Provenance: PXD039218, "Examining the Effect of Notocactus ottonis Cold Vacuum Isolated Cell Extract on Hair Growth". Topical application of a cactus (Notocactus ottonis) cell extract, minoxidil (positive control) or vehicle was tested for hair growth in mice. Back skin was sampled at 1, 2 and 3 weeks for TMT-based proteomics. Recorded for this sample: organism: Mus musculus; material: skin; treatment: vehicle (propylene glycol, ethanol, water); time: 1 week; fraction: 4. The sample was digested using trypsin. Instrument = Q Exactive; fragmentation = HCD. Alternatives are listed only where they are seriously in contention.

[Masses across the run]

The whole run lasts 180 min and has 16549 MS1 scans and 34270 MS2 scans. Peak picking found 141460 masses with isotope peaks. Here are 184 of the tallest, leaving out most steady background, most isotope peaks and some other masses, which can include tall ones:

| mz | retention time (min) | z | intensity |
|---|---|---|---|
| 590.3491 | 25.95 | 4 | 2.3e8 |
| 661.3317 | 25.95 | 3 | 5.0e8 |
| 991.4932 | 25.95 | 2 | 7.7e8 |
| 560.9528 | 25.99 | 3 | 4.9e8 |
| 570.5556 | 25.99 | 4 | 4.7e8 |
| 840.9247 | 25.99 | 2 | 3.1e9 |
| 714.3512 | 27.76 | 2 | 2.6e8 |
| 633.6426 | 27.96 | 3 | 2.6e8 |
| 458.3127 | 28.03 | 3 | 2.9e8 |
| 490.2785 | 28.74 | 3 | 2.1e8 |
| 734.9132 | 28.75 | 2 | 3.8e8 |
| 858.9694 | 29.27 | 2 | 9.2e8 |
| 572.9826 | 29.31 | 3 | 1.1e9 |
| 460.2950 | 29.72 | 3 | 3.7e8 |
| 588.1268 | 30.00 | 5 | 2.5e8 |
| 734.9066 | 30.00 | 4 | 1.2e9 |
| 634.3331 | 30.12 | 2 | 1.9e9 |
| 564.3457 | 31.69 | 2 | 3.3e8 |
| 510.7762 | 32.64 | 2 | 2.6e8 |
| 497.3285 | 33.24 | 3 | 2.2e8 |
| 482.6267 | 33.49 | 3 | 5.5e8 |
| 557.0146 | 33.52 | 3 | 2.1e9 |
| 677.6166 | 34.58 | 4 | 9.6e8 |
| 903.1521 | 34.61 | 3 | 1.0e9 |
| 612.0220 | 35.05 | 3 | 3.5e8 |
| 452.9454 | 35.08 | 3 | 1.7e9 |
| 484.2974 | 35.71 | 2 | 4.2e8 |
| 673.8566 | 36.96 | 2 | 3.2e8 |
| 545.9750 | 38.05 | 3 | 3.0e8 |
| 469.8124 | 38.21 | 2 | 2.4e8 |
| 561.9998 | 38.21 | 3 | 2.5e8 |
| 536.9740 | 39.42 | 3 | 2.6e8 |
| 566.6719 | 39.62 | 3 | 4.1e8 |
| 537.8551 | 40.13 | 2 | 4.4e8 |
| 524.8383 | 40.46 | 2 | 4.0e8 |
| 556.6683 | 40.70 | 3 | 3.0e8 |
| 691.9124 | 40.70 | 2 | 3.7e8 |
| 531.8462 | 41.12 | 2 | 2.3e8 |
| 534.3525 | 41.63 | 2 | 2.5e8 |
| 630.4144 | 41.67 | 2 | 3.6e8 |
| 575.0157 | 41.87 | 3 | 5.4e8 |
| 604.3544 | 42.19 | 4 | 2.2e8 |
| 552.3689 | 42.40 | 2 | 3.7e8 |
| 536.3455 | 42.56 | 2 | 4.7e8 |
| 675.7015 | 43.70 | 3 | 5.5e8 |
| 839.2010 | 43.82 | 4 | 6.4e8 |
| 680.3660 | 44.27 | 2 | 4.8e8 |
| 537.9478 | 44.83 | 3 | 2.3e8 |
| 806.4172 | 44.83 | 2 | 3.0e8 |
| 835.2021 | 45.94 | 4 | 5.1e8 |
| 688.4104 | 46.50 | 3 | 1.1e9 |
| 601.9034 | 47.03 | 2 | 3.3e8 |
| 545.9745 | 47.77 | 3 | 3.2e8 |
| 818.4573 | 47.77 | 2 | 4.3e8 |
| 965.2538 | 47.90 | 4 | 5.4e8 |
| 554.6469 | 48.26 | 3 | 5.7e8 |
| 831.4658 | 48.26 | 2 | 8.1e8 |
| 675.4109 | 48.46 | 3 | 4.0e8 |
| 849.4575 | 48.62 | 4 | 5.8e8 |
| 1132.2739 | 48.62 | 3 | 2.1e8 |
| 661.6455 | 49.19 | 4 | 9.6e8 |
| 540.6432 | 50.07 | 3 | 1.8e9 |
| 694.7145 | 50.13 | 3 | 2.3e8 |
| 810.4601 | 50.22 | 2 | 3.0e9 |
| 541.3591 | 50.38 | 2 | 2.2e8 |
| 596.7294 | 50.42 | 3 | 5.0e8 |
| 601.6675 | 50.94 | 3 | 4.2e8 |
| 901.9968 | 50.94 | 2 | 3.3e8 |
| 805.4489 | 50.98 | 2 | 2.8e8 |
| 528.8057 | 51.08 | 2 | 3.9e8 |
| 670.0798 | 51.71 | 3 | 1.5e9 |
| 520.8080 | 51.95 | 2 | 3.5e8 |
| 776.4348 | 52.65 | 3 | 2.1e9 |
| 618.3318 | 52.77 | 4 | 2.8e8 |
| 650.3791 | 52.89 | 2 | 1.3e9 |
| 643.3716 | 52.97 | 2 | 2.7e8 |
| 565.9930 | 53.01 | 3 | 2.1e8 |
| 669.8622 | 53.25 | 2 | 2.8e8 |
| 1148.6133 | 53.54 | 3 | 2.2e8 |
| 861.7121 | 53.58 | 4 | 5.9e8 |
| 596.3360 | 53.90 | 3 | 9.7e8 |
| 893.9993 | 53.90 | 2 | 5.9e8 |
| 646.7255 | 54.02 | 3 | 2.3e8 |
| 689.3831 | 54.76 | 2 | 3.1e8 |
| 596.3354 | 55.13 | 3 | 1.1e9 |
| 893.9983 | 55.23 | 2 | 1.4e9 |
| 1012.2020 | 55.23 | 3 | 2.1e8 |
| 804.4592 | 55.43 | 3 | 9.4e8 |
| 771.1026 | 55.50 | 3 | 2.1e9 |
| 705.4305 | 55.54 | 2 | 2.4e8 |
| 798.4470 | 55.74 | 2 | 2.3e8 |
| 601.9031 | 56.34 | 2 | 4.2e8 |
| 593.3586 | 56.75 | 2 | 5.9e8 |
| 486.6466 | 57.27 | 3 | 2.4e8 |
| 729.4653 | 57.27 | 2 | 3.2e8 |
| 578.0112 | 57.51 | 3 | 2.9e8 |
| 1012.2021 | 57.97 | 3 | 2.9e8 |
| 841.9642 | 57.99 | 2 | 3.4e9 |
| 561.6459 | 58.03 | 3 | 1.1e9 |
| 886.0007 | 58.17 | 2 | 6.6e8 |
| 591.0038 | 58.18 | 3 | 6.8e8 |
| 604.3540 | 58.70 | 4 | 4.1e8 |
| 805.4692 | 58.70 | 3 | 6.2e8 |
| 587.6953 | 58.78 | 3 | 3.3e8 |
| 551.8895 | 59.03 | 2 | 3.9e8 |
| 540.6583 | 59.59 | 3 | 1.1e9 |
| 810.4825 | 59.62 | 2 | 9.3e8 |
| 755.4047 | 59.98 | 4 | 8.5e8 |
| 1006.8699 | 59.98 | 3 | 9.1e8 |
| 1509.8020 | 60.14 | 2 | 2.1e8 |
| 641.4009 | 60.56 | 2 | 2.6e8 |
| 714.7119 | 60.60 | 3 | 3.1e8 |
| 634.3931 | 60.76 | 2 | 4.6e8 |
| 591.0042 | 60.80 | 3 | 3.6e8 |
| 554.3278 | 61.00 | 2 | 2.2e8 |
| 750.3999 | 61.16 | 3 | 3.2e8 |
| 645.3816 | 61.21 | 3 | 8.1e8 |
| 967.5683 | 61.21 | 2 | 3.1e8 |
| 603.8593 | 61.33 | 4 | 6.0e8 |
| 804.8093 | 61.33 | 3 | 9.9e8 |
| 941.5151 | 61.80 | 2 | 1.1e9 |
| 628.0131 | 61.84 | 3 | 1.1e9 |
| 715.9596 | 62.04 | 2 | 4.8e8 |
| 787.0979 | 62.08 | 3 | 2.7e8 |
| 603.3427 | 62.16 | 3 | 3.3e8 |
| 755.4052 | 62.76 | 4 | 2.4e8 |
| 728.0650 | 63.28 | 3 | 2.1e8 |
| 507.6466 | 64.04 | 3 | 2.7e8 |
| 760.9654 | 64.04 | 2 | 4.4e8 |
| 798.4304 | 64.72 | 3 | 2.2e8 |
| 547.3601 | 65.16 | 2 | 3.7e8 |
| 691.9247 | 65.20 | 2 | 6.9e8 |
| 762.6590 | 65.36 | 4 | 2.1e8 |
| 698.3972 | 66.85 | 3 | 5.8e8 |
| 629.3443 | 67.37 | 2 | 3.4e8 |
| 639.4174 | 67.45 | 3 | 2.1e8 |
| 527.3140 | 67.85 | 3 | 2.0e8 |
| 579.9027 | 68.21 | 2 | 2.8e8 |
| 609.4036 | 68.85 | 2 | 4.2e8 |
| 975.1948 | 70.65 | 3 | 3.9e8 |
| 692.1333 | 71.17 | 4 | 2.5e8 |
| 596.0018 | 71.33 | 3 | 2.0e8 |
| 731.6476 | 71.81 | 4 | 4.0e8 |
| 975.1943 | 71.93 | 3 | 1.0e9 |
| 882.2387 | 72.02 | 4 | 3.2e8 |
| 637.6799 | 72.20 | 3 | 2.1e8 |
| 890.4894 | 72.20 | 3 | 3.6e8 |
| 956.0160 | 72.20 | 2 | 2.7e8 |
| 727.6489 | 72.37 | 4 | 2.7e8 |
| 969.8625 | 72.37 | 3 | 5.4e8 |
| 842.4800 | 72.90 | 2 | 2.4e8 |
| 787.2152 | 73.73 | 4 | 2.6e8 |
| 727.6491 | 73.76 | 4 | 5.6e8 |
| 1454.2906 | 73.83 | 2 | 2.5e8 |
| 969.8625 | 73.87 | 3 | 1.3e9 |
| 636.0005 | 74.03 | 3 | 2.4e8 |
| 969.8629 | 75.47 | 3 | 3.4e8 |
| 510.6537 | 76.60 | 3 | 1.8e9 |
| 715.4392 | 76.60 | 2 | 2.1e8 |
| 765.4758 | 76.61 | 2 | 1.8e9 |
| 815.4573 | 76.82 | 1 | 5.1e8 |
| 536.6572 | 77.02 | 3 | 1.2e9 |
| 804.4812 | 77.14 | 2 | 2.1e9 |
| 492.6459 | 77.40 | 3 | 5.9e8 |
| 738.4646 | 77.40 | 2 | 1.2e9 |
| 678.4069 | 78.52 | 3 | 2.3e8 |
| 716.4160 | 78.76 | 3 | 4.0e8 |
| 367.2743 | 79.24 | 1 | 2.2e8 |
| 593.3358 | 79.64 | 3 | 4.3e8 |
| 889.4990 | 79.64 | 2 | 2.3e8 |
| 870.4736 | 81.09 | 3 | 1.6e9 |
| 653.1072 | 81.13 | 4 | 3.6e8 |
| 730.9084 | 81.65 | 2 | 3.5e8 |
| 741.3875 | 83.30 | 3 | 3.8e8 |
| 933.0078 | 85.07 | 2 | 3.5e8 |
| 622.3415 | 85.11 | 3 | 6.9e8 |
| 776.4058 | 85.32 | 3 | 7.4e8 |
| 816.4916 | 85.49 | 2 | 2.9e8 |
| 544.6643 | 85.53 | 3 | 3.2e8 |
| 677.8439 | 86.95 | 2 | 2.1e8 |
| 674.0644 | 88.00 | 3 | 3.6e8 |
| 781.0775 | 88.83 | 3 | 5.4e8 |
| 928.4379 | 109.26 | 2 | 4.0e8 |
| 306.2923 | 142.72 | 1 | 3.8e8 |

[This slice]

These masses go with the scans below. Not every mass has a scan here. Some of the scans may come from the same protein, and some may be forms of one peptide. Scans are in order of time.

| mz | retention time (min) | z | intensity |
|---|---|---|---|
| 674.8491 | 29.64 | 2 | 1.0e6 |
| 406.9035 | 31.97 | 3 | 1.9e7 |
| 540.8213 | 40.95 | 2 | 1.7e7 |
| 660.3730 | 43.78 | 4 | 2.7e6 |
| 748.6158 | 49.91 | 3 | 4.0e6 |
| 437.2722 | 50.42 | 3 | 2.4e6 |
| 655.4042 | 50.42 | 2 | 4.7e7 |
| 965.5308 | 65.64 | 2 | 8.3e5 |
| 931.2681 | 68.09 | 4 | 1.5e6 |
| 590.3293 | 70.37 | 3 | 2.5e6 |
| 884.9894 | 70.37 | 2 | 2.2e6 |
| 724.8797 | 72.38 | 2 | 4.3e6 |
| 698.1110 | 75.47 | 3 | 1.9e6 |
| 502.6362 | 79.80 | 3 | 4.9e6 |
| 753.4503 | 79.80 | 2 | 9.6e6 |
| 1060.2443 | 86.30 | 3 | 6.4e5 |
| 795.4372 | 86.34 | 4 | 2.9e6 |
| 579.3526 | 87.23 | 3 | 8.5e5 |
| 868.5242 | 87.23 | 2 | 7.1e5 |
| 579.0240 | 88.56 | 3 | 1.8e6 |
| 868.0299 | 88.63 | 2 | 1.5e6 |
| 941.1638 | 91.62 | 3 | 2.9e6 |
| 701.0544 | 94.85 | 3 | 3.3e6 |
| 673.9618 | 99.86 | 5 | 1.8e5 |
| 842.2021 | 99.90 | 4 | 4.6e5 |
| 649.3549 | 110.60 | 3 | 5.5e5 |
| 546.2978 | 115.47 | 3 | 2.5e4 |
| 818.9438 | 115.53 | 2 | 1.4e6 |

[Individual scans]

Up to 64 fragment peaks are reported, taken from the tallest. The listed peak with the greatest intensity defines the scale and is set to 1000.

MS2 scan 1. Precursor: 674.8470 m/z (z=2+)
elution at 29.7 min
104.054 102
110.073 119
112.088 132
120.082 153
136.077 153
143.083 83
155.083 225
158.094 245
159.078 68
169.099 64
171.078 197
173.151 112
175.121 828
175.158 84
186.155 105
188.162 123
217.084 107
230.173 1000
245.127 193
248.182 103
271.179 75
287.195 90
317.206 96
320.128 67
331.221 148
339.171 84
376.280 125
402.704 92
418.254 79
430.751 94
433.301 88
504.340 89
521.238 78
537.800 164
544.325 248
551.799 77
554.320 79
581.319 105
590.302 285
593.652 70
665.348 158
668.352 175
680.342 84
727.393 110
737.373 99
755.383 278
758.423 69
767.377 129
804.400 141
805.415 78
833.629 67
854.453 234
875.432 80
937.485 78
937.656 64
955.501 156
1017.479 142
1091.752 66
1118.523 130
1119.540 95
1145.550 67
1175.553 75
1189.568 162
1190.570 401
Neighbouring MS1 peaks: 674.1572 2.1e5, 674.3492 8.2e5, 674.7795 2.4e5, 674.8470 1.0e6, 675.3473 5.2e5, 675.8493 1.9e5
Best candidate: (tmt)-TSYSSVTMSR at M+1 - highly likely
Protein: Keratin, type II cytoskeletal 79 (Krt79, Q8VED5, Mus musculus) (or a close relative)
Marked peaks: intact tag at 230.173, y1 at 175.121, b5 at 755.383, y1-NH3 at 158.094, b6 at 854.453, y2-NH3 at 245.127, b4 at 668.352, parent-H2O²⁺ at 665.348, b7 at 955.501, immonium Y at 136.077, b1 at 331.221, y9 at 1017.479, immonium R-NH3 at 112.088, y7 at 767.377, a5 at 727.393, b3 at 581.319, immonium M at 104.054, b5-H2O at 737.373, y6 at 680.342, b2 at 418.254, b7-H2O at 937.485, internal TMS at 320.128

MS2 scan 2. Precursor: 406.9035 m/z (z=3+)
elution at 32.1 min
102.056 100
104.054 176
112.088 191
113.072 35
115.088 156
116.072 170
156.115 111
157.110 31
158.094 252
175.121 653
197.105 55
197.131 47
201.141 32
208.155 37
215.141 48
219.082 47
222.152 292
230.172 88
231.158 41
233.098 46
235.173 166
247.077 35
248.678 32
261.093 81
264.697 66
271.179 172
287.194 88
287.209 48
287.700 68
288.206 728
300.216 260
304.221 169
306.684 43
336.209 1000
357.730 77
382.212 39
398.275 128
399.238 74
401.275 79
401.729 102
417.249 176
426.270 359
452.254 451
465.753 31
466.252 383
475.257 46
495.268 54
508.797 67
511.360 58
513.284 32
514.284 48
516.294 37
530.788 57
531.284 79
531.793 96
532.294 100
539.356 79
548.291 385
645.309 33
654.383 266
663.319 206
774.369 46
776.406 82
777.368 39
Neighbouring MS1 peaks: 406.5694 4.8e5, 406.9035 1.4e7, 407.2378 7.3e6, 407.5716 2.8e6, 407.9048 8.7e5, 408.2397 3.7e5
Best candidate: (tmt)-GRLDMELR - almost certain
Protein: Keratin, type II cytoskeletal 79 (Krt79, Q8VED5, Mus musculus) (or a close relative)
Marked peaks: b4²⁺ at 336.209, y2 at 288.206, y1 at 175.121, y4 at 548.291, b6²⁺ at 466.252, b2-NH3 at 426.270, b2²⁺ at 222.152, b4-NH3 at 654.383, y1-NH3 at 158.094, y5 at 663.319, immonium R-NH3 at 112.088, immonium M at 104.054, y3 at 417.249, y2-NH3 at 271.179, b5²⁺ at 401.729, immonium E at 102.056, b1 at 287.194, intact tag at 230.172, y6 at 776.406, internal ME at 261.093, b3-NH3 at 539.356, y3-H2O at 399.238, b7-NH3²⁺ at 514.284, internal DM-CO at 219.082, internal ME-CO at 233.098, internal DM at 247.077, y5-H2O at 645.309, y1-H2O at 157.110

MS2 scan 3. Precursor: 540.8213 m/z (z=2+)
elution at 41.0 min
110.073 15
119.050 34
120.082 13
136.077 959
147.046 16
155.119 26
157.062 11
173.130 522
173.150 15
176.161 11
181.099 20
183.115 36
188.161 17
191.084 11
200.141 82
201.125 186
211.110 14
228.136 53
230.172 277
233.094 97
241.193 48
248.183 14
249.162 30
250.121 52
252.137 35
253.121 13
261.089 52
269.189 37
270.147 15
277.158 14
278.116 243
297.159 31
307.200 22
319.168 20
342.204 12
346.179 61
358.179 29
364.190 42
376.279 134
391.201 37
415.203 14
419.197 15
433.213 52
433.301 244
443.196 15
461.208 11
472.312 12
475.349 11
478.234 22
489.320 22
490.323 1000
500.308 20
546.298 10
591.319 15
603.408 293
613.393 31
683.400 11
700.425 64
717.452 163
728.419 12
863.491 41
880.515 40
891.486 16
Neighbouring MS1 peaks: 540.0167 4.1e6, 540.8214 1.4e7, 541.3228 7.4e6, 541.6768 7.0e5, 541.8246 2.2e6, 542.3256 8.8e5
Best candidate: SLYNLGGK(tmt) - almost certain
Protein: Keratin, type II cytoskeletal 79 (Krt79, Q8VED5, Mus musculus) (or a close relative)
Marked peaks: y3 at 490.323, immonium Y at 136.077, a2 at 173.130, y4 at 603.408, intact tag at 230.172, y2 at 433.301, internal YN at 278.116, b2 at 201.125, y5 at 717.452, y1 at 376.279, internal NL-CO at 200.141, y5-NH3 at 700.425, b3-H2O at 346.179, internal NL at 228.136, internal YN-CO at 250.121, b3 at 364.190, y6-NH3 at 863.491, y6 at 880.515, internal LYN at 391.201, b2-H2O at 183.115, internal LY-CO at 249.162, b4 at 478.234, b5 at 591.319, internal LY at 277.158, y3-H2O at 472.312, b4-NH3 at 461.208

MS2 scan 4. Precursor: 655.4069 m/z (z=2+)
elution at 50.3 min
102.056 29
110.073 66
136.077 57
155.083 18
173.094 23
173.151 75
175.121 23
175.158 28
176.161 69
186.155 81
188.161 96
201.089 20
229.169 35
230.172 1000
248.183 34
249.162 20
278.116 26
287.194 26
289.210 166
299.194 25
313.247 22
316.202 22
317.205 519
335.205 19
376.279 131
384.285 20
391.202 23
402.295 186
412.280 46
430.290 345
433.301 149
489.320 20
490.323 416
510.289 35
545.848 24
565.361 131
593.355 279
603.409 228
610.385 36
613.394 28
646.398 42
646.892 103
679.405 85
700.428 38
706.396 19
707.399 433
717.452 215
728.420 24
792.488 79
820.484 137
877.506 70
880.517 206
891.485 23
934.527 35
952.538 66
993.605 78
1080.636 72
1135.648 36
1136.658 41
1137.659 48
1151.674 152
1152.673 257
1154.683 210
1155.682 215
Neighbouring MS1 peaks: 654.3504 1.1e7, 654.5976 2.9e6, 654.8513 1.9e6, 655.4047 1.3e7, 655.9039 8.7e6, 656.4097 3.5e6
Compared with scan 3, this peptide measures about 229.17 Da heavier. The peaks in common include scan 3's y1, y2, y3, y4, y5 and y6. Moved by the same mass: scan 3's b2 to 430.290, b3 to 593.355, b4 to 707.399, b5 to 820.484.
Best candidate: (tmt)-SLYNLGGK(tmt) - almost certain
Protein: Keratin, type II cytoskeletal 79 (Krt79, Q8VED5, Mus musculus) (or a close relative)
Marked peaks: intact tag at 230.172, b1 at 317.205, b4 at 707.399, y3 at 490.323, b2 at 430.290, b3 at 593.355, y4 at 603.409, y5 at 717.452, y6 at 880.517, a2 at 402.295, a1 at 289.210, y2 at 433.301, b5 at 820.484, a3 at 565.361, y1 at 376.279, parent-NH3²⁺ at 646.892, a4 at 679.405, a5 at 792.488, y7 at 993.605, b6 at 877.506, immonium Y at 136.077, b2-H2O at 412.280, parent-H2O²⁺ at 646.398, y5-NH3 at 700.428, b7 at 934.527, internal YN at 278.116, internal LYN at 391.202

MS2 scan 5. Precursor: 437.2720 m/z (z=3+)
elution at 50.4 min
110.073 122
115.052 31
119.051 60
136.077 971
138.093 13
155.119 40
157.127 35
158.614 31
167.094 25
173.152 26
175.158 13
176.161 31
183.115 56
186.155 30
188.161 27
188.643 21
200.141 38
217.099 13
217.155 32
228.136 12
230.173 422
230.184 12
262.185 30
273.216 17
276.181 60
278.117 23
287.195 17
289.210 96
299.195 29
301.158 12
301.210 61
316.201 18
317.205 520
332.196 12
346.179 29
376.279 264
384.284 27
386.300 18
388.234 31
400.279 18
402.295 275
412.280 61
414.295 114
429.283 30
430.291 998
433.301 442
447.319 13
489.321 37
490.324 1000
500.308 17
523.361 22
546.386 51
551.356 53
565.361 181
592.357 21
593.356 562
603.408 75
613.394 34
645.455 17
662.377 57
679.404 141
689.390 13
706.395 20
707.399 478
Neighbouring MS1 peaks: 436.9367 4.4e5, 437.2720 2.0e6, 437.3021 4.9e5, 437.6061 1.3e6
Same neutral mass as scan 4, at another charge and at about the same time. The peaks in common include that scan's b1, b2, b3, b4, y1, y2, y3 and y4.
Best candidate: (tmt)-SLYNLGGK(tmt) - almost certain
Protein: Keratin, type II cytoskeletal 79 (Krt79, Q8VED5, Mus musculus) (or a close relative)
Marked peaks: y3 at 490.324, b2 at 430.291, immonium Y at 136.077, b3 at 593.356, b1 at 317.205, b4 at 707.399, y2 at 433.301, intact tag at 230.173, a2 at 402.295, y1 at 376.279, a3 at 565.361, a4 at 679.404, a1 at 289.210, y4 at 603.408, b2-H2O at 412.280, internal NL-CO at 200.141, y2²⁺ at 217.155, internal GG at 115.052, internal YN at 278.117, y1²⁺ at 188.643, b4-H2O at 689.390, internal NL at 228.136

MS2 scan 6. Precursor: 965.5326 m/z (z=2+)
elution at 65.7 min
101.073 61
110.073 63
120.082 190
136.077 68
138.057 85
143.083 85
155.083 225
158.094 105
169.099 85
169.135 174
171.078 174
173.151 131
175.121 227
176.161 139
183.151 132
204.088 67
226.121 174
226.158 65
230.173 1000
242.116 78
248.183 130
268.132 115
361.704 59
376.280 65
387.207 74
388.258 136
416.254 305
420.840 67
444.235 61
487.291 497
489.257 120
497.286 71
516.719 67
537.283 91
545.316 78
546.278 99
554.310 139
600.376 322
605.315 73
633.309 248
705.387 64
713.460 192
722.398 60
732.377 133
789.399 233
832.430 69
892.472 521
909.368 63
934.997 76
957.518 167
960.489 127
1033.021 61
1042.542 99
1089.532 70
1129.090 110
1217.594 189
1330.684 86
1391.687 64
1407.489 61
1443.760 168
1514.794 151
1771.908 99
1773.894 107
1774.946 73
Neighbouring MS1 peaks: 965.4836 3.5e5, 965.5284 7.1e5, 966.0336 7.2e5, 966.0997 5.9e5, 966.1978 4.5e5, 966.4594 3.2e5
Best candidate: (tmt)-WALLQEQSQNTGVAR - almost certain
Protein: Keratin, type II cytoskeletal 79 (Krt79, Q8VED5, Mus musculus) (or a close relative)
Marked peaks: intact tag at 230.173, b2 at 487.291, b3 at 600.376, b1 at 416.254, y1 at 175.121, b4 at 713.460, y11 at 1217.594, y13 at 1443.760, y14 at 1514.794, a1 at 388.258, y9 at 960.489, y1-NH3 at 158.094, y12 at 1330.684, y10 at 1089.532, y8 at 832.430, immonium Q at 101.073, y13²⁺ at 722.398

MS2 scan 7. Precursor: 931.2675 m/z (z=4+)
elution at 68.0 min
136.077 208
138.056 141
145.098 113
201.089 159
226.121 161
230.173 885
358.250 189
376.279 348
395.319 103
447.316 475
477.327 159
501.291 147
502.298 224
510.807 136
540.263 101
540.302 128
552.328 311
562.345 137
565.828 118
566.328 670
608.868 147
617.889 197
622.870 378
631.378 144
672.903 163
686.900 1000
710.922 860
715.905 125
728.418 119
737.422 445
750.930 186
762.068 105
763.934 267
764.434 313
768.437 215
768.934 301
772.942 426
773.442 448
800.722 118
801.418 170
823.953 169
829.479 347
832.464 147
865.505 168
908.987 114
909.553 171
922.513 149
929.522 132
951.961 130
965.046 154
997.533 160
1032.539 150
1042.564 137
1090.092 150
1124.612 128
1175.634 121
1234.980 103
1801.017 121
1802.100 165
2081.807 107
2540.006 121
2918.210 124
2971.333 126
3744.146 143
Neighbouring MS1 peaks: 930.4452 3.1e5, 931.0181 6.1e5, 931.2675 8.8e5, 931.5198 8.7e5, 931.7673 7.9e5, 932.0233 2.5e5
Best candidate: (tmt)-K(tmt)QC(cam)QQLQTAIAEAEQN(deam)GEMALK(tmt)DAK(tmt) at M+1 - highly likely
Protein: Keratin, type II cytoskeletal 79 (Krt79, Q8VED5, Mus musculus) (or a close relative)
Marked peaks: b7²⁺ at 686.900, intact tag at 230.173, y9²⁺ at 710.922, b5²⁺ at 566.328, y2 at 447.316, b9²⁺ 13C at 773.442, b8²⁺ at 737.422, b9²⁺ at 772.942, b6²⁺ at 622.870, y1 at 376.279, b10²⁺ at 829.479, b9-NH3²⁺ at 764.434, y10²⁺ 13C at 768.934, b9-H2O²⁺ at 763.934, b4²⁺ at 502.298, y10²⁺ at 768.437, y7²⁺ at 617.889, b2²⁺ at 358.250, y11-NH3²⁺ at 823.953, internal AE at 201.089, b13²⁺ at 965.046, y15²⁺ at 1032.539, y11²⁺ at 832.464, y3 at 562.345, b12²⁺ at 929.522, y17²⁺ at 1124.612, b8-H2O²⁺ at 728.418

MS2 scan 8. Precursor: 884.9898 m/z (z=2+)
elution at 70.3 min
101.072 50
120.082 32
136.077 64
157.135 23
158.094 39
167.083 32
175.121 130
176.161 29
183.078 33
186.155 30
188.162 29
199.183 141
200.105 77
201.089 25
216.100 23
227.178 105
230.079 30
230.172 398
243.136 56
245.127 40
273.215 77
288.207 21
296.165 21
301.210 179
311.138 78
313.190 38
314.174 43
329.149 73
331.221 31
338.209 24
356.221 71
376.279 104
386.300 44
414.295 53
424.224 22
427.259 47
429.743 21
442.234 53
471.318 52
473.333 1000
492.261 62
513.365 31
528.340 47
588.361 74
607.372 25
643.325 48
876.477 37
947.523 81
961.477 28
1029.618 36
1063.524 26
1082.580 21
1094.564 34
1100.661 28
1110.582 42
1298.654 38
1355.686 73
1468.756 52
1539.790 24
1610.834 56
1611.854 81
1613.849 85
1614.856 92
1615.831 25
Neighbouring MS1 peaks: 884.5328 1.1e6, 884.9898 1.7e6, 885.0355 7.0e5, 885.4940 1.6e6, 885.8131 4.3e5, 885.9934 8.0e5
Best candidate: (tmt)-ALGGFGSGAYVGLGASR - almost certain
Protein: Keratin, type II cytoskeletal 79 (Krt79, Q8VED5, Mus musculus) (or a close relative)
Marked peaks: intact tag at 230.172, b1 at 301.210, y1 at 175.121, b9 at 947.523, a1 at 273.215, y15 at 1355.686, immonium Y at 136.077, b2 at 414.295, y16 at 1468.756, b3 at 471.318, b4 at 528.340, a2 at 386.300, b10 at 1110.582, y2-NH3 at 245.127, y1-NH3 at 158.094, y14 at 1298.654, b8 at 876.477, y12 at 1094.564, immonium F at 120.082, internal SGA at 216.100

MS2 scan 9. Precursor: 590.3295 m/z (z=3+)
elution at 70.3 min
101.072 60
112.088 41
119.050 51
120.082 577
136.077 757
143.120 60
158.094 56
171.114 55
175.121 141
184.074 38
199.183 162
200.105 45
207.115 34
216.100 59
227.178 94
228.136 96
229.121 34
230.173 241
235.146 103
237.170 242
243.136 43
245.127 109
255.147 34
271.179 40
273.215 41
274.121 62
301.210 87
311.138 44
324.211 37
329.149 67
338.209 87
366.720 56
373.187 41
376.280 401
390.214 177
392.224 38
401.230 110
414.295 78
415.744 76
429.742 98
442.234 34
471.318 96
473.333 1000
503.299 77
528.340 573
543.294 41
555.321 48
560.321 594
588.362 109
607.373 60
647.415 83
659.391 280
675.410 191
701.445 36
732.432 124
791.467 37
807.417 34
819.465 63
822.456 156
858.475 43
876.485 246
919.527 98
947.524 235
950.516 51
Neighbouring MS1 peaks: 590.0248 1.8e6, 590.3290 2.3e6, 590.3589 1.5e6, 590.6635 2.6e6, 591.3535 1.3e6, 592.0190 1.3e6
Same neutral mass as scan 8, in a different charge state and at about the same time. Shared peaks include scan 8's b1, b2, b3, b4, b8, b9 and y1.
Best candidate: (tmt)-ALGGFGSGAYVGLGASR - almost certain
Protein: Keratin, type II cytoskeletal 79 (Krt79, Q8VED5, Mus musculus) (or a close relative)
Marked peaks: immonium Y at 136.077, y6 at 560.321, immonium F at 120.082, b4 at 528.340, y7 at 659.391, b8 at 876.485, intact tag at 230.173, b9 at 947.524, b5 at 675.410, y4 at 390.214, y8 at 822.456, y1 at 175.121, b6 at 732.432, y2-NH3 at 245.127, a9 at 919.527, b3 at 471.318, internal LGG at 228.136, b1 at 301.210, a5 at 647.415, b2 at 414.295, y5 at 503.299, b7 at 819.465, internal LG-CO at 143.120, internal SGA at 216.100, y1-NH3 at 158.094, internal LG at 171.114, y10 at 950.516, b8-H2O at 858.475, y6-NH3 at 543.294, immonium R-NH3 at 112.088, a1 at 273.215, y4-NH3 at 373.187, a7 at 791.467

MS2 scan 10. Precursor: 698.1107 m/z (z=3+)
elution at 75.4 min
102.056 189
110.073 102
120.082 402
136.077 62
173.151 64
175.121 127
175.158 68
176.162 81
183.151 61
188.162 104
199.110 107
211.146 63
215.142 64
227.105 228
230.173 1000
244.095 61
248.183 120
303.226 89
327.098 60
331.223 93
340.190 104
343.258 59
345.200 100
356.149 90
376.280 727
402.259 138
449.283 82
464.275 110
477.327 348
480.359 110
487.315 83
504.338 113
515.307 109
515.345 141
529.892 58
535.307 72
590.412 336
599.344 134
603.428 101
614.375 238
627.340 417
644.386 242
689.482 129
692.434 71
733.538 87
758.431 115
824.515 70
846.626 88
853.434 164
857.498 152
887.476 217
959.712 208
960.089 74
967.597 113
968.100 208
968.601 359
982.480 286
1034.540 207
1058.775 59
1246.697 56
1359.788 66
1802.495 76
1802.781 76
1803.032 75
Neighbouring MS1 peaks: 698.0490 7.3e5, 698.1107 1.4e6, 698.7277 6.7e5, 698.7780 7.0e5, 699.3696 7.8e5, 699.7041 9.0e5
Best candidate: (tmt)-TALENEFVLLK(tmt)K(tmt) - almost certain
Protein: Keratin, type II cytoskeletal 79 (Krt79, Q8VED5, Mus musculus) (or a close relative)
Marked peaks: intact tag at 230.173, y1 at 376.280, immonium F at 120.082, b4 at 644.386, b6 at 887.476, y4 at 959.712, b7 at 1034.540, immonium E at 102.056, b3 at 515.345, b2 at 402.259, b5 at 758.431, y4²⁺ at 480.359, y6²⁺ at 603.428, b1 at 331.223, a1 at 303.226, y3 at 846.626, y2 at 733.538, parent-NH3³⁺ at 692.434, b10 at 1359.788, y5 at 1058.775, y5²⁺ at 529.892, b9 at 1246.697
Another precursor seems to contribute: (tmt)-SFYPEEVSSM(ox)VLTK(tmt)/3 at m/z 697.71, with b2 at 464.275, y2 at 477.327, y3 at 590.412, b3 at 627.340, y4 at 689.482, b5 at 853.434, b6 at 982.480

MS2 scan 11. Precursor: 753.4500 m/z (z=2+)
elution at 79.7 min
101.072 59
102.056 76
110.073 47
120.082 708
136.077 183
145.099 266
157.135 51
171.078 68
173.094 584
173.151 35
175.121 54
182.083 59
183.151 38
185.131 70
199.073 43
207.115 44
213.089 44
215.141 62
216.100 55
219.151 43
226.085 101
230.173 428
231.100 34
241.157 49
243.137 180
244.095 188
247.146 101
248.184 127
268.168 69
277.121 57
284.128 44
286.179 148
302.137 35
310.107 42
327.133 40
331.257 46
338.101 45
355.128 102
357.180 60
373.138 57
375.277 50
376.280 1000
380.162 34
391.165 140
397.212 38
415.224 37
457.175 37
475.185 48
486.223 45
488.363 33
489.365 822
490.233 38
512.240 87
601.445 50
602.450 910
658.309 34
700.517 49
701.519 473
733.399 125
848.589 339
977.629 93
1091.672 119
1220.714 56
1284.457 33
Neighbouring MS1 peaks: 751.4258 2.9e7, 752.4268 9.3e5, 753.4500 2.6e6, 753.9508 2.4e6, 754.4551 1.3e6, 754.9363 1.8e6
Best candidate: TALENEFVLLK(tmt) - almost certain
Protein: Keratin, type II cytoskeletal 79 (Krt79, Q8VED5, Mus musculus) (or a close relative)
Marked peaks: y1 at 376.280, y3 at 602.450, y2 at 489.365, immonium F at 120.082, b2 at 173.094, y4 at 701.519, intact tag at 230.173, y5 at 848.589, a2 at 145.099, internal EN at 244.095, internal LE at 243.137, b3 at 286.179, internal NEF at 391.165, y7 at 1091.672, internal ENE-H2O at 355.128, internal EN-H2O at 226.085, internal FV at 247.146, y6 at 977.629, b5-NH3 at 512.240, immonium E at 102.056, internal AL at 185.131, b3-H2O at 268.168, internal LE-CO at 215.141, internal LEN at 357.180, internal EF at 277.121, internal ENE at 373.138, y8 at 1220.714, internal EN-CO at 216.100, internal AL-CO at 157.135, internal LENE at 486.223, internal FV-CO at 219.151, b4-H2O at 397.212, internal NEFV at 490.233, b4 at 415.224, b6 at 658.309

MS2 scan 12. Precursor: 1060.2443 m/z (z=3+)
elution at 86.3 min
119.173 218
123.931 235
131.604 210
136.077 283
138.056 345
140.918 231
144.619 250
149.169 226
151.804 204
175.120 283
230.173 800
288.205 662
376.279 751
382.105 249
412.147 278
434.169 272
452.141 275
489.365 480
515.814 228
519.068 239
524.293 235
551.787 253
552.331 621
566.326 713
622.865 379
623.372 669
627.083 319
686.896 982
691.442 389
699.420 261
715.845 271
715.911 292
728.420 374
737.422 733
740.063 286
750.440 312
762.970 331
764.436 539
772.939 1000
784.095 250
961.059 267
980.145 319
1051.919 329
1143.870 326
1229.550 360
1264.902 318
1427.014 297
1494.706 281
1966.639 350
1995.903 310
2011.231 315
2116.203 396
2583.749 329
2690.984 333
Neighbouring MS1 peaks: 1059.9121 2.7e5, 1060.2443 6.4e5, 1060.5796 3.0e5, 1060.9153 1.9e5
Best candidate: (tmt)-K(tmt)QC(cam)QQLQTAIAEAEQN(deam)GEMALK(tmt) at M+1 - more likely than not; else (tmt)-K(tmt)QC(cam)QQLQTAIAEAEQ(deam)NGEMALK(tmt) at M+1 - less likely
Protein: Keratin, type II cytoskeletal 79 (Krt79, Q8VED5, Mus musculus) (or a close relative)
Marked peaks, assuming the first: b9²⁺ at 772.939, b7²⁺ at 686.896, intact tag at 230.173, y1 at 376.279, b8²⁺ at 737.422, b5²⁺ at 566.326, b6²⁺ 13C at 623.372, y2 at 489.365, y4 at 691.442, b6²⁺ at 622.865, b8-H2O²⁺ at 728.420

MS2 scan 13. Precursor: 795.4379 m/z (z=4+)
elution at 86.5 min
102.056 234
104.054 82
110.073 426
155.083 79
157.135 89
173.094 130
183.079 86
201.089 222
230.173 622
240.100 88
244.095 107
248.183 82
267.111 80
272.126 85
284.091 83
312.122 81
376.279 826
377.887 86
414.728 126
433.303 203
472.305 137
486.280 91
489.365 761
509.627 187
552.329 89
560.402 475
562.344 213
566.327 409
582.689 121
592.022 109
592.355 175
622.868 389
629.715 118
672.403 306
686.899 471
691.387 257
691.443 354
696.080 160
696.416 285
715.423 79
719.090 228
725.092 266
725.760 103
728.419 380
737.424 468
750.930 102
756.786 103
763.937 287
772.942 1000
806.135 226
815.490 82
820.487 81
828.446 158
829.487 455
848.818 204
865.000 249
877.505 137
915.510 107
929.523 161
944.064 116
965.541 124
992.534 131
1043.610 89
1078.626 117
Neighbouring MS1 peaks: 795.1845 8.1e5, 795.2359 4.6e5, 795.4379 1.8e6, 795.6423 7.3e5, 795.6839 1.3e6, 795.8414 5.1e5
Best candidate: (tmt)-K(tmt)QC(cam)QQLQTAIAEAEQN(deam)GEMALK(tmt) at M+1 - highly likely
Protein: Keratin, type II cytoskeletal 79 (Krt79, Q8VED5, Mus musculus) (or a close relative)
Marked peaks: b9²⁺ at 772.942, y1 at 376.279, y2 at 489.365, intact tag at 230.173, y3 at 560.402, b7²⁺ at 686.899, b8²⁺ at 737.424, b10²⁺ at 829.487, b5²⁺ at 566.327, b6²⁺ at 622.868, b8-H2O²⁺ at 728.419, y4 at 691.443, b9-H2O²⁺ at 763.937, b11²⁺ at 865.000, immonium E at 102.056, internal AE at 201.089, b12²⁺ at 929.523, y6 at 877.505, y7 at 992.534, internal TA at 173.094, internal QN(deam) at 244.095, internal AE-H2O at 183.079, internal AEA at 272.126, immonium M at 104.054, y5 at 820.487, internal TA-H2O at 155.083

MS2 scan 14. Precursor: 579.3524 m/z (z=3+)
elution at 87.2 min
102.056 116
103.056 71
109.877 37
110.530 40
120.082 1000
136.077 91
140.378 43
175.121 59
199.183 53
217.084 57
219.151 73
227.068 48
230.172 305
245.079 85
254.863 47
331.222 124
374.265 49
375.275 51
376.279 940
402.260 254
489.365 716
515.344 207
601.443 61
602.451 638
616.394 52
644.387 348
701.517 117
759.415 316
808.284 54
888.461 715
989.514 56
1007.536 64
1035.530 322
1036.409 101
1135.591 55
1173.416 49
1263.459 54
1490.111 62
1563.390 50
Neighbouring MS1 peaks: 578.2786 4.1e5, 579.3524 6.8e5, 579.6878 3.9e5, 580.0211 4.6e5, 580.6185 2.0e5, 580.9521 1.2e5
Relative to scan 11, this peptide measures about 230.15 Da heavier. Recurring here: that scan's y1, y2, y3 and y4. Moved by the same mass: that scan's b6 to 888.461.
Best candidate: (tmt)-TALEN(deam)EFVLLK(tmt) - almost certain
Protein: Keratin, type II cytoskeletal 79 (Krt79, Q8VED5, Mus musculus) (or a close relative)
Marked peaks: immonium F at 120.082, y1 at 376.279, y2 at 489.365, b6 at 888.461, y3 at 602.451, b4 at 644.387, b7 at 1035.530, b5 at 759.415, intact tag at 230.172, b2 at 402.260, b3 at 515.344, b1 at 331.222, y4 at 701.517, immonium E at 102.056, internal EN(deam) at 245.079, a7 at 1007.536, internal EN(deam)-CO at 217.084, a4 at 616.394, a2 at 374.265, internal EN(deam)-H2O at 227.068

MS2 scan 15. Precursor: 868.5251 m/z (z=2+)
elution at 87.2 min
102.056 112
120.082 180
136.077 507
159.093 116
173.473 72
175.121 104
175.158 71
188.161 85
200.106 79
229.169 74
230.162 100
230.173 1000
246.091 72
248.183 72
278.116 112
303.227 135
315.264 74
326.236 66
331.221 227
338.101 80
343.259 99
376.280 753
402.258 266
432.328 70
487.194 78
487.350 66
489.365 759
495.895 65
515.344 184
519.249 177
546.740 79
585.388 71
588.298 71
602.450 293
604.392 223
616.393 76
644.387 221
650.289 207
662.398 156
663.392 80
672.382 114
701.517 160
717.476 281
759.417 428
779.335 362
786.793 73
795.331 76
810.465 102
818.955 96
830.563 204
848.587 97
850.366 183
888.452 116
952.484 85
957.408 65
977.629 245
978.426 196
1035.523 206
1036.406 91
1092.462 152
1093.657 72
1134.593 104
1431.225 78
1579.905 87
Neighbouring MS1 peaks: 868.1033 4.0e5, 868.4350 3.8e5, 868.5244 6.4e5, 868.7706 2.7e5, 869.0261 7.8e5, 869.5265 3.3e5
The same neutral mass as scan 14, in a different charge state and at about the same time. Shared peaks include that scan's b4, b5, b6, b7, y1, y2, y3 and y4.
Best candidate: (tmt)-TALEN(deam)EFVLLK(tmt) - almost certain
Protein: Keratin, type II cytoskeletal 79 (Krt79, Q8VED5, Mus musculus) (or a close relative)
Marked peaks: intact tag at 230.173, y2 at 489.365, y1 at 376.280, b5 at 759.417, y3 at 602.450, b2 at 402.258, y6 at 977.629, b1 at 331.221, b4 at 644.387, b7 at 1035.523, b3 at 515.344, immonium F at 120.082, y4 at 701.517, a1 at 303.227, b6 at 888.452, immonium E at 102.056, b8 at 1134.593, y5 at 848.587, a4 at 616.393, a3 at 487.350

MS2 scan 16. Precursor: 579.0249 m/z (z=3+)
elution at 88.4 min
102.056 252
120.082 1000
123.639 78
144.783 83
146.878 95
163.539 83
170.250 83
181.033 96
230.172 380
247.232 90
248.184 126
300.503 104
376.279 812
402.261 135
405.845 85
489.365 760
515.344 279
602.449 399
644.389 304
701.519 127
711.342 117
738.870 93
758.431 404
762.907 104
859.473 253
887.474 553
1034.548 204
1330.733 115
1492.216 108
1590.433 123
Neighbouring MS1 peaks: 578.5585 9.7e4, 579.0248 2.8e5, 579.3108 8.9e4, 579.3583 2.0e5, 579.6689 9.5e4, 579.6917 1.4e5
Against scan 11, the neutral mass is about 229.17 Da heavier. The peaks in common include scan 11's y1, y2, y3 and y4. Shifted by that mass: that scan's b2 to 402.261, b3 to 515.344, b4 to 644.389, b6 to 887.474.
Best candidate: (tmt)-TALENEFVLLK(tmt) - almost certain
Protein: Keratin, type II cytoskeletal 79 (Krt79, Q8VED5, Mus musculus) (or a close relative)
Marked peaks: immonium F at 120.082, y1 at 376.279, y2 at 489.365, b6 at 887.474, b5 at 758.431, y3 at 602.449, intact tag at 230.172, b4 at 644.389, b3 at 515.344, immonium E at 102.056, b7 at 1034.548, b2 at 402.261, y4 at 701.519

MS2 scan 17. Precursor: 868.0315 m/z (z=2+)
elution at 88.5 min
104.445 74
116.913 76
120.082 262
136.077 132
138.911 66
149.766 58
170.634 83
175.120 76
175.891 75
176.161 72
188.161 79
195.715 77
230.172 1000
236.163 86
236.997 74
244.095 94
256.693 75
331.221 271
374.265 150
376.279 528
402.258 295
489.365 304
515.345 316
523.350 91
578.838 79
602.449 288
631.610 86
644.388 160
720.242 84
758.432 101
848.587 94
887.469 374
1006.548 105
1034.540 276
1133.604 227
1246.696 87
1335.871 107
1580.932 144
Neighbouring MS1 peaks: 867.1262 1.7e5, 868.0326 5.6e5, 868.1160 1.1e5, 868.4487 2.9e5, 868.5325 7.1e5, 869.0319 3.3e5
The same neutral mass as scan 16, in a different charge state and at about the same time. The peaks in common include scan 16's b3, b4, b5, b6, b7, y1, y2 and y3.
Best candidate: (tmt)-TALENEFVLLK(tmt) - almost certain
Protein: Keratin, type II cytoskeletal 79 (Krt79, Q8VED5, Mus musculus) (or a close relative)
Marked peaks: intact tag at 230.172, y1 at 376.279, b6 at 887.469, b3 at 515.345, y2 at 489.365, b2 at 402.258, y3 at 602.449, b7 at 1034.540, b1 at 331.221, immonium F at 120.082, b8 at 1133.604, b4 at 644.388, a2 at 374.265, a7 at 1006.548, b5 at 758.432, internal EN at 244.095, y5 at 848.587, b9 at 1246.696

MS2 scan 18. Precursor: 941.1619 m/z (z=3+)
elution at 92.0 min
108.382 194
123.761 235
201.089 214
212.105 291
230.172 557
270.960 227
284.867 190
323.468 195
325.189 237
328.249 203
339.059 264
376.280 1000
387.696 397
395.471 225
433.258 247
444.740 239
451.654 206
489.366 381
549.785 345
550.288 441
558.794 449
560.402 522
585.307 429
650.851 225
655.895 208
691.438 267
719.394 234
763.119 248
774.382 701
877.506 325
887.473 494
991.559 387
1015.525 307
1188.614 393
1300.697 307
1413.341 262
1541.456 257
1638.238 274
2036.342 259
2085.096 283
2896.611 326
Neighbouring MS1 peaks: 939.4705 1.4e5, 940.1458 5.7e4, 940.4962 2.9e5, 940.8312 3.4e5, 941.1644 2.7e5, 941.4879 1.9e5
Best candidate: (tmt)-QC(cam)QQLQTAIAEAEQNGEMALK(tmt) at M+2 - highly likely
Protein: Keratin, type II cytoskeletal 79 (Krt79, Q8VED5, Mus musculus) (or a close relative)
Marked peaks: y1 at 376.280, b4 at 774.382, intact tag at 230.172, y3 at 560.402, b5 at 887.473, y7 at 991.559, y2 at 489.366, y6 at 877.506, b6 at 1015.525, b9 at 1300.697, y4 at 691.438

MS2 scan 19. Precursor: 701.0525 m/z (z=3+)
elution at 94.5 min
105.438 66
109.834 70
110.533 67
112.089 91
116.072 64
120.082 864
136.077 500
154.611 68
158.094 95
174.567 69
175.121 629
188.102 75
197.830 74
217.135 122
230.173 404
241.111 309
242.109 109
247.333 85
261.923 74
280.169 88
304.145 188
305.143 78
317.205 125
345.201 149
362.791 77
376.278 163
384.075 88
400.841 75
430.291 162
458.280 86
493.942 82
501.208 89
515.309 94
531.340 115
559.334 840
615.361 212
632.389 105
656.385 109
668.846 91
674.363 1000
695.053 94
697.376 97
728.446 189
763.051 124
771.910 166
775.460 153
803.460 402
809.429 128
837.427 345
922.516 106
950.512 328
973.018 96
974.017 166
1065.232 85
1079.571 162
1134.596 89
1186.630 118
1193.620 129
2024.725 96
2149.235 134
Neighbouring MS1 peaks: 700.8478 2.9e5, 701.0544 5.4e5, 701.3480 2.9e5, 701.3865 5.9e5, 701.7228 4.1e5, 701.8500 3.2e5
Best candidate: (tmt)-SLEPFFENYLSTLRR - almost certain
Protein: Keratin, type II cytoskeletal 79 (Krt79, Q8VED5, Mus musculus) (or a close relative)
Marked peaks: immonium F at 120.082, b3 at 559.334, y1 at 175.121, immonium Y at 136.077, intact tag at 230.173, b5 at 803.460, y5-NH3 at 615.361, y6-NH3 at 728.446, y12²⁺ at 771.910, b2 at 430.291, b7 at 1079.571, a5 at 775.460, b8 at 1193.620, b1 at 317.205, a3 at 531.340, b4 at 656.385, y5 at 632.389, y1-NH3 at 158.094, parent-H2O³⁺ at 695.053, immonium R-NH3 at 112.089, y9-NH3 at 1134.596, internal STLR at 458.280

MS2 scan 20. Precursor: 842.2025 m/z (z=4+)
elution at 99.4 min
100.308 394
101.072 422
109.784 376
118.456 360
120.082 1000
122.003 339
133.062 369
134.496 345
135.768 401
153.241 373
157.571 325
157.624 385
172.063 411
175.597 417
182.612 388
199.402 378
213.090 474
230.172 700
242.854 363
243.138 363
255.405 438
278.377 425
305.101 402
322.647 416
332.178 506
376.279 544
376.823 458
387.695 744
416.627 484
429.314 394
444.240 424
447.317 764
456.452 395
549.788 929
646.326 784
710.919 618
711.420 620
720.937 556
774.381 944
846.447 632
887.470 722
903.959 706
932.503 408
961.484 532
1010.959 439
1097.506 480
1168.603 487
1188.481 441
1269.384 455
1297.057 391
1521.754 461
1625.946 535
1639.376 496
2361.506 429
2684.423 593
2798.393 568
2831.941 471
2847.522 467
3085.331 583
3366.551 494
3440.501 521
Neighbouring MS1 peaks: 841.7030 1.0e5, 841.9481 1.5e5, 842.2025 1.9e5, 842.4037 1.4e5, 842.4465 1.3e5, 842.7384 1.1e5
Best candidate: (tmt)-QC(cam)QQLQTAIAEAEQN(deam)GEMALK(tmt)DAK(tmt) at M+2 - highly likely
Protein: Keratin, type II cytoskeletal 79 (Krt79, Q8VED5, Mus musculus) (or a close relative)
Marked peaks: b4 at 774.381, b3 at 646.326, y2 at 447.317, b5 at 887.470, intact tag at 230.172, y9²⁺ 13C at 711.420, y9²⁺ at 710.919, y1 at 376.279, immonium Q at 101.072, y13²⁺ at 932.503

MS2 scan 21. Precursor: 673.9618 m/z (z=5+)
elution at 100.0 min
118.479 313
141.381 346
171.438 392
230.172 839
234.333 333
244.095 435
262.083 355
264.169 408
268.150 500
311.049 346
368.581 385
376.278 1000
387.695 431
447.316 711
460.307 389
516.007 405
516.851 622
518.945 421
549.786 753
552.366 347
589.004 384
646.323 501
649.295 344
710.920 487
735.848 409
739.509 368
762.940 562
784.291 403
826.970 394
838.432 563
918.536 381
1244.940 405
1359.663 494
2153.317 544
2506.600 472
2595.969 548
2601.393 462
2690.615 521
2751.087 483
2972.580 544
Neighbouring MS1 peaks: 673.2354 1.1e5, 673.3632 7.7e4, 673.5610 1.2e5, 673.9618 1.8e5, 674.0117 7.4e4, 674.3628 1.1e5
Best candidate: (tmt)-QC(cam)QQLQTAIAEAEQN(deam)GEMALK(tmt)DAK(tmt) at M+2 - highly likely
Protein: Keratin, type II cytoskeletal 79 (Krt79, Q8VED5, Mus musculus) (or a close relative)
Marked peaks: y1 at 376.278, intact tag at 230.172, y2 at 447.316, y5²⁺ at 516.851, b3 at 646.323, y9²⁺ at 710.920, y4²⁺ at 460.307, y6³⁺ at 368.581, y6²⁺ at 552.366

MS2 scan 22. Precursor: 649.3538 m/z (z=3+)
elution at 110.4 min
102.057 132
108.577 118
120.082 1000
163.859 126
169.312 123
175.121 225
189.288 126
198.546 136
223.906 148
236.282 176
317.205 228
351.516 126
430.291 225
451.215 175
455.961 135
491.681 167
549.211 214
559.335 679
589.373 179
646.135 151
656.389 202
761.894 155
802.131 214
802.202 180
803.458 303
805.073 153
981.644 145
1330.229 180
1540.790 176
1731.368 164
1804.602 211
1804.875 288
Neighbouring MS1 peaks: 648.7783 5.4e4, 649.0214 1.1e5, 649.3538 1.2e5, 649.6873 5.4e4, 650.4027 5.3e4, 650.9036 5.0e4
Best candidate: (tmt)-SLEPFFENYLSTLR at M+1 - almost certain
Protein: Keratin, type II cytoskeletal 79 (Krt79, Q8VED5, Mus musculus) (or a close relative)
Marked peaks: immonium F at 120.082, b3 at 559.335, b5 at 803.458, b1 at 317.205, b2 at 430.291, y1 at 175.121, b4 at 656.389, y5 at 589.373, immonium E at 102.057

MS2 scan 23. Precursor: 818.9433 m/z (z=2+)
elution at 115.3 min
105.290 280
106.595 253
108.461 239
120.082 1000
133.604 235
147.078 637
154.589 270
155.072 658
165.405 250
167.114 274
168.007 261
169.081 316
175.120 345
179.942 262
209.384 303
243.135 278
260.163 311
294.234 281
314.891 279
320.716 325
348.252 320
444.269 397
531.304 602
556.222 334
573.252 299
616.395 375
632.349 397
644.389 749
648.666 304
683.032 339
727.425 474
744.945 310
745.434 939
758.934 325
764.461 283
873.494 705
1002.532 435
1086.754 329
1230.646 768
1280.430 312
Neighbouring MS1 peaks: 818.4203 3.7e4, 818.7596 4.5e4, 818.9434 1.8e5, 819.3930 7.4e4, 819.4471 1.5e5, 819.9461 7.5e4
Best candidate: (tmt)-VDSLTQEIDFLQ - almost certain
Protein: Keratin, type II cytoskeletal 79 (Krt79, Q8VED5, Mus musculus) (or a close relative)
Marked peaks: immonium F at 120.082, b5 at 745.434, b9 at 1230.646, b4 at 644.389, b6 at 873.494, y1 at 147.078, b3 at 531.304, b5-H2O at 727.425, b7 at 1002.532, b2 at 444.269, a4 at 616.395, y2 at 260.163, y2-NH3 at 243.135

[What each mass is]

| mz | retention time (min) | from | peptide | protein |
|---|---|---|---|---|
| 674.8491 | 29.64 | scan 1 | (tmt)-TSYSSVTMSR at M+1 | Krt79 (or a close relative) |
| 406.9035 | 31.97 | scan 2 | (tmt)-GRLDMELR | Krt79 (or a close relative) |
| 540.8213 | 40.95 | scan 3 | SLYNLGGK(tmt) | Krt79 (or a close relative) |
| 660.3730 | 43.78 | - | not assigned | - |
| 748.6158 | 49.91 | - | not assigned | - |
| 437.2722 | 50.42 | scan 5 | (tmt)-SLYNLGGK(tmt) | Krt79 (or a close relative) |
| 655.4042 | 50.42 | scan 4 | (tmt)-SLYNLGGK(tmt) | Krt79 (or a close relative) |
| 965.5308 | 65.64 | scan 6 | (tmt)-WALLQEQSQNTGVAR | Krt79 (or a close relative) |
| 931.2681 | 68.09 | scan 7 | (tmt)-K(tmt)QC(cam)QQLQTAIAEAEQN(deam)GEMALK(tmt)DAK(tmt) at M+1 | Krt79 (or a close relative) |
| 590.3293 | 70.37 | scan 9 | (tmt)-ALGGFGSGAYVGLGASR | Krt79 (or a close relative) |
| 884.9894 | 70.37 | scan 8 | (tmt)-ALGGFGSGAYVGLGASR | Krt79 (or a close relative) |
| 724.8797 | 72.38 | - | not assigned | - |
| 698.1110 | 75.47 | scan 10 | (tmt)-TALENEFVLLK(tmt)K(tmt) | Krt79 (or a close relative) |
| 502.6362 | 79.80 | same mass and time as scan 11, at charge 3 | TALENEFVLLK(tmt) | Krt79 (or a close relative) |
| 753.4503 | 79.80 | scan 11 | TALENEFVLLK(tmt) | Krt79 (or a close relative) |
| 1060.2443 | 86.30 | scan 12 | (tmt)-K(tmt)QC(cam)QQLQTAIAEAEQN(deam)GEMALK(tmt) at M+1 (uncertain) | Krt79 (or a close relative) |
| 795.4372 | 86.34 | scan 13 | (tmt)-K(tmt)QC(cam)QQLQTAIAEAEQN(deam)GEMALK(tmt) at M+1 | Krt79 (or a close relative) |
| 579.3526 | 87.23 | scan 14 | (tmt)-TALEN(deam)EFVLLK(tmt) | Krt79 (or a close relative) |
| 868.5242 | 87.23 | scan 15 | (tmt)-TALEN(deam)EFVLLK(tmt) | Krt79 (or a close relative) |
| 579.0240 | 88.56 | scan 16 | (tmt)-TALENEFVLLK(tmt) | Krt79 (or a close relative) |
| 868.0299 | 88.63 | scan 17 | (tmt)-TALENEFVLLK(tmt) | Krt79 (or a close relative) |
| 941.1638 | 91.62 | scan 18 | (tmt)-QC(cam)QQLQTAIAEAEQNGEMALK(tmt) at M+2 | Krt79 (or a close relative) |
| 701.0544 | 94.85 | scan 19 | (tmt)-SLEPFFENYLSTLRR | Krt79 (or a close relative) |
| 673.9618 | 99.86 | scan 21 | (tmt)-QC(cam)QQLQTAIAEAEQN(deam)GEMALK(tmt)DAK(tmt) at M+2 | Krt79 (or a close relative) |
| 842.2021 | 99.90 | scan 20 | (tmt)-QC(cam)QQLQTAIAEAEQN(deam)GEMALK(tmt)DAK(tmt) at M+2 | Krt79 (or a close relative) |
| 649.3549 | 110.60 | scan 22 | (tmt)-SLEPFFENYLSTLR at M+1 | Krt79 (or a close relative) |
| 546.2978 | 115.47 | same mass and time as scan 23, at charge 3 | (tmt)-VDSLTQEIDFLQ | Krt79 (or a close relative) |
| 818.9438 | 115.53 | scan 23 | (tmt)-VDSLTQEIDFLQ | Krt79 (or a close relative) |

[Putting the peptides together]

- Scans 1, 2, 3, 4, 5, 6, 7, 8, 9, 10, 11, 12, 13, 14, 15, 16, 17, 18, 19, 20, 21, 22 and 23: 14 peptides of Keratin, type II cytoskeletal 79 (Krt79, Q8VED5, Mus musculus). These scans cover residues 31-40, 61-68, 83-99, 171-200, 210-217, 238-249, 265-276 and 377-401 of its 531 residues.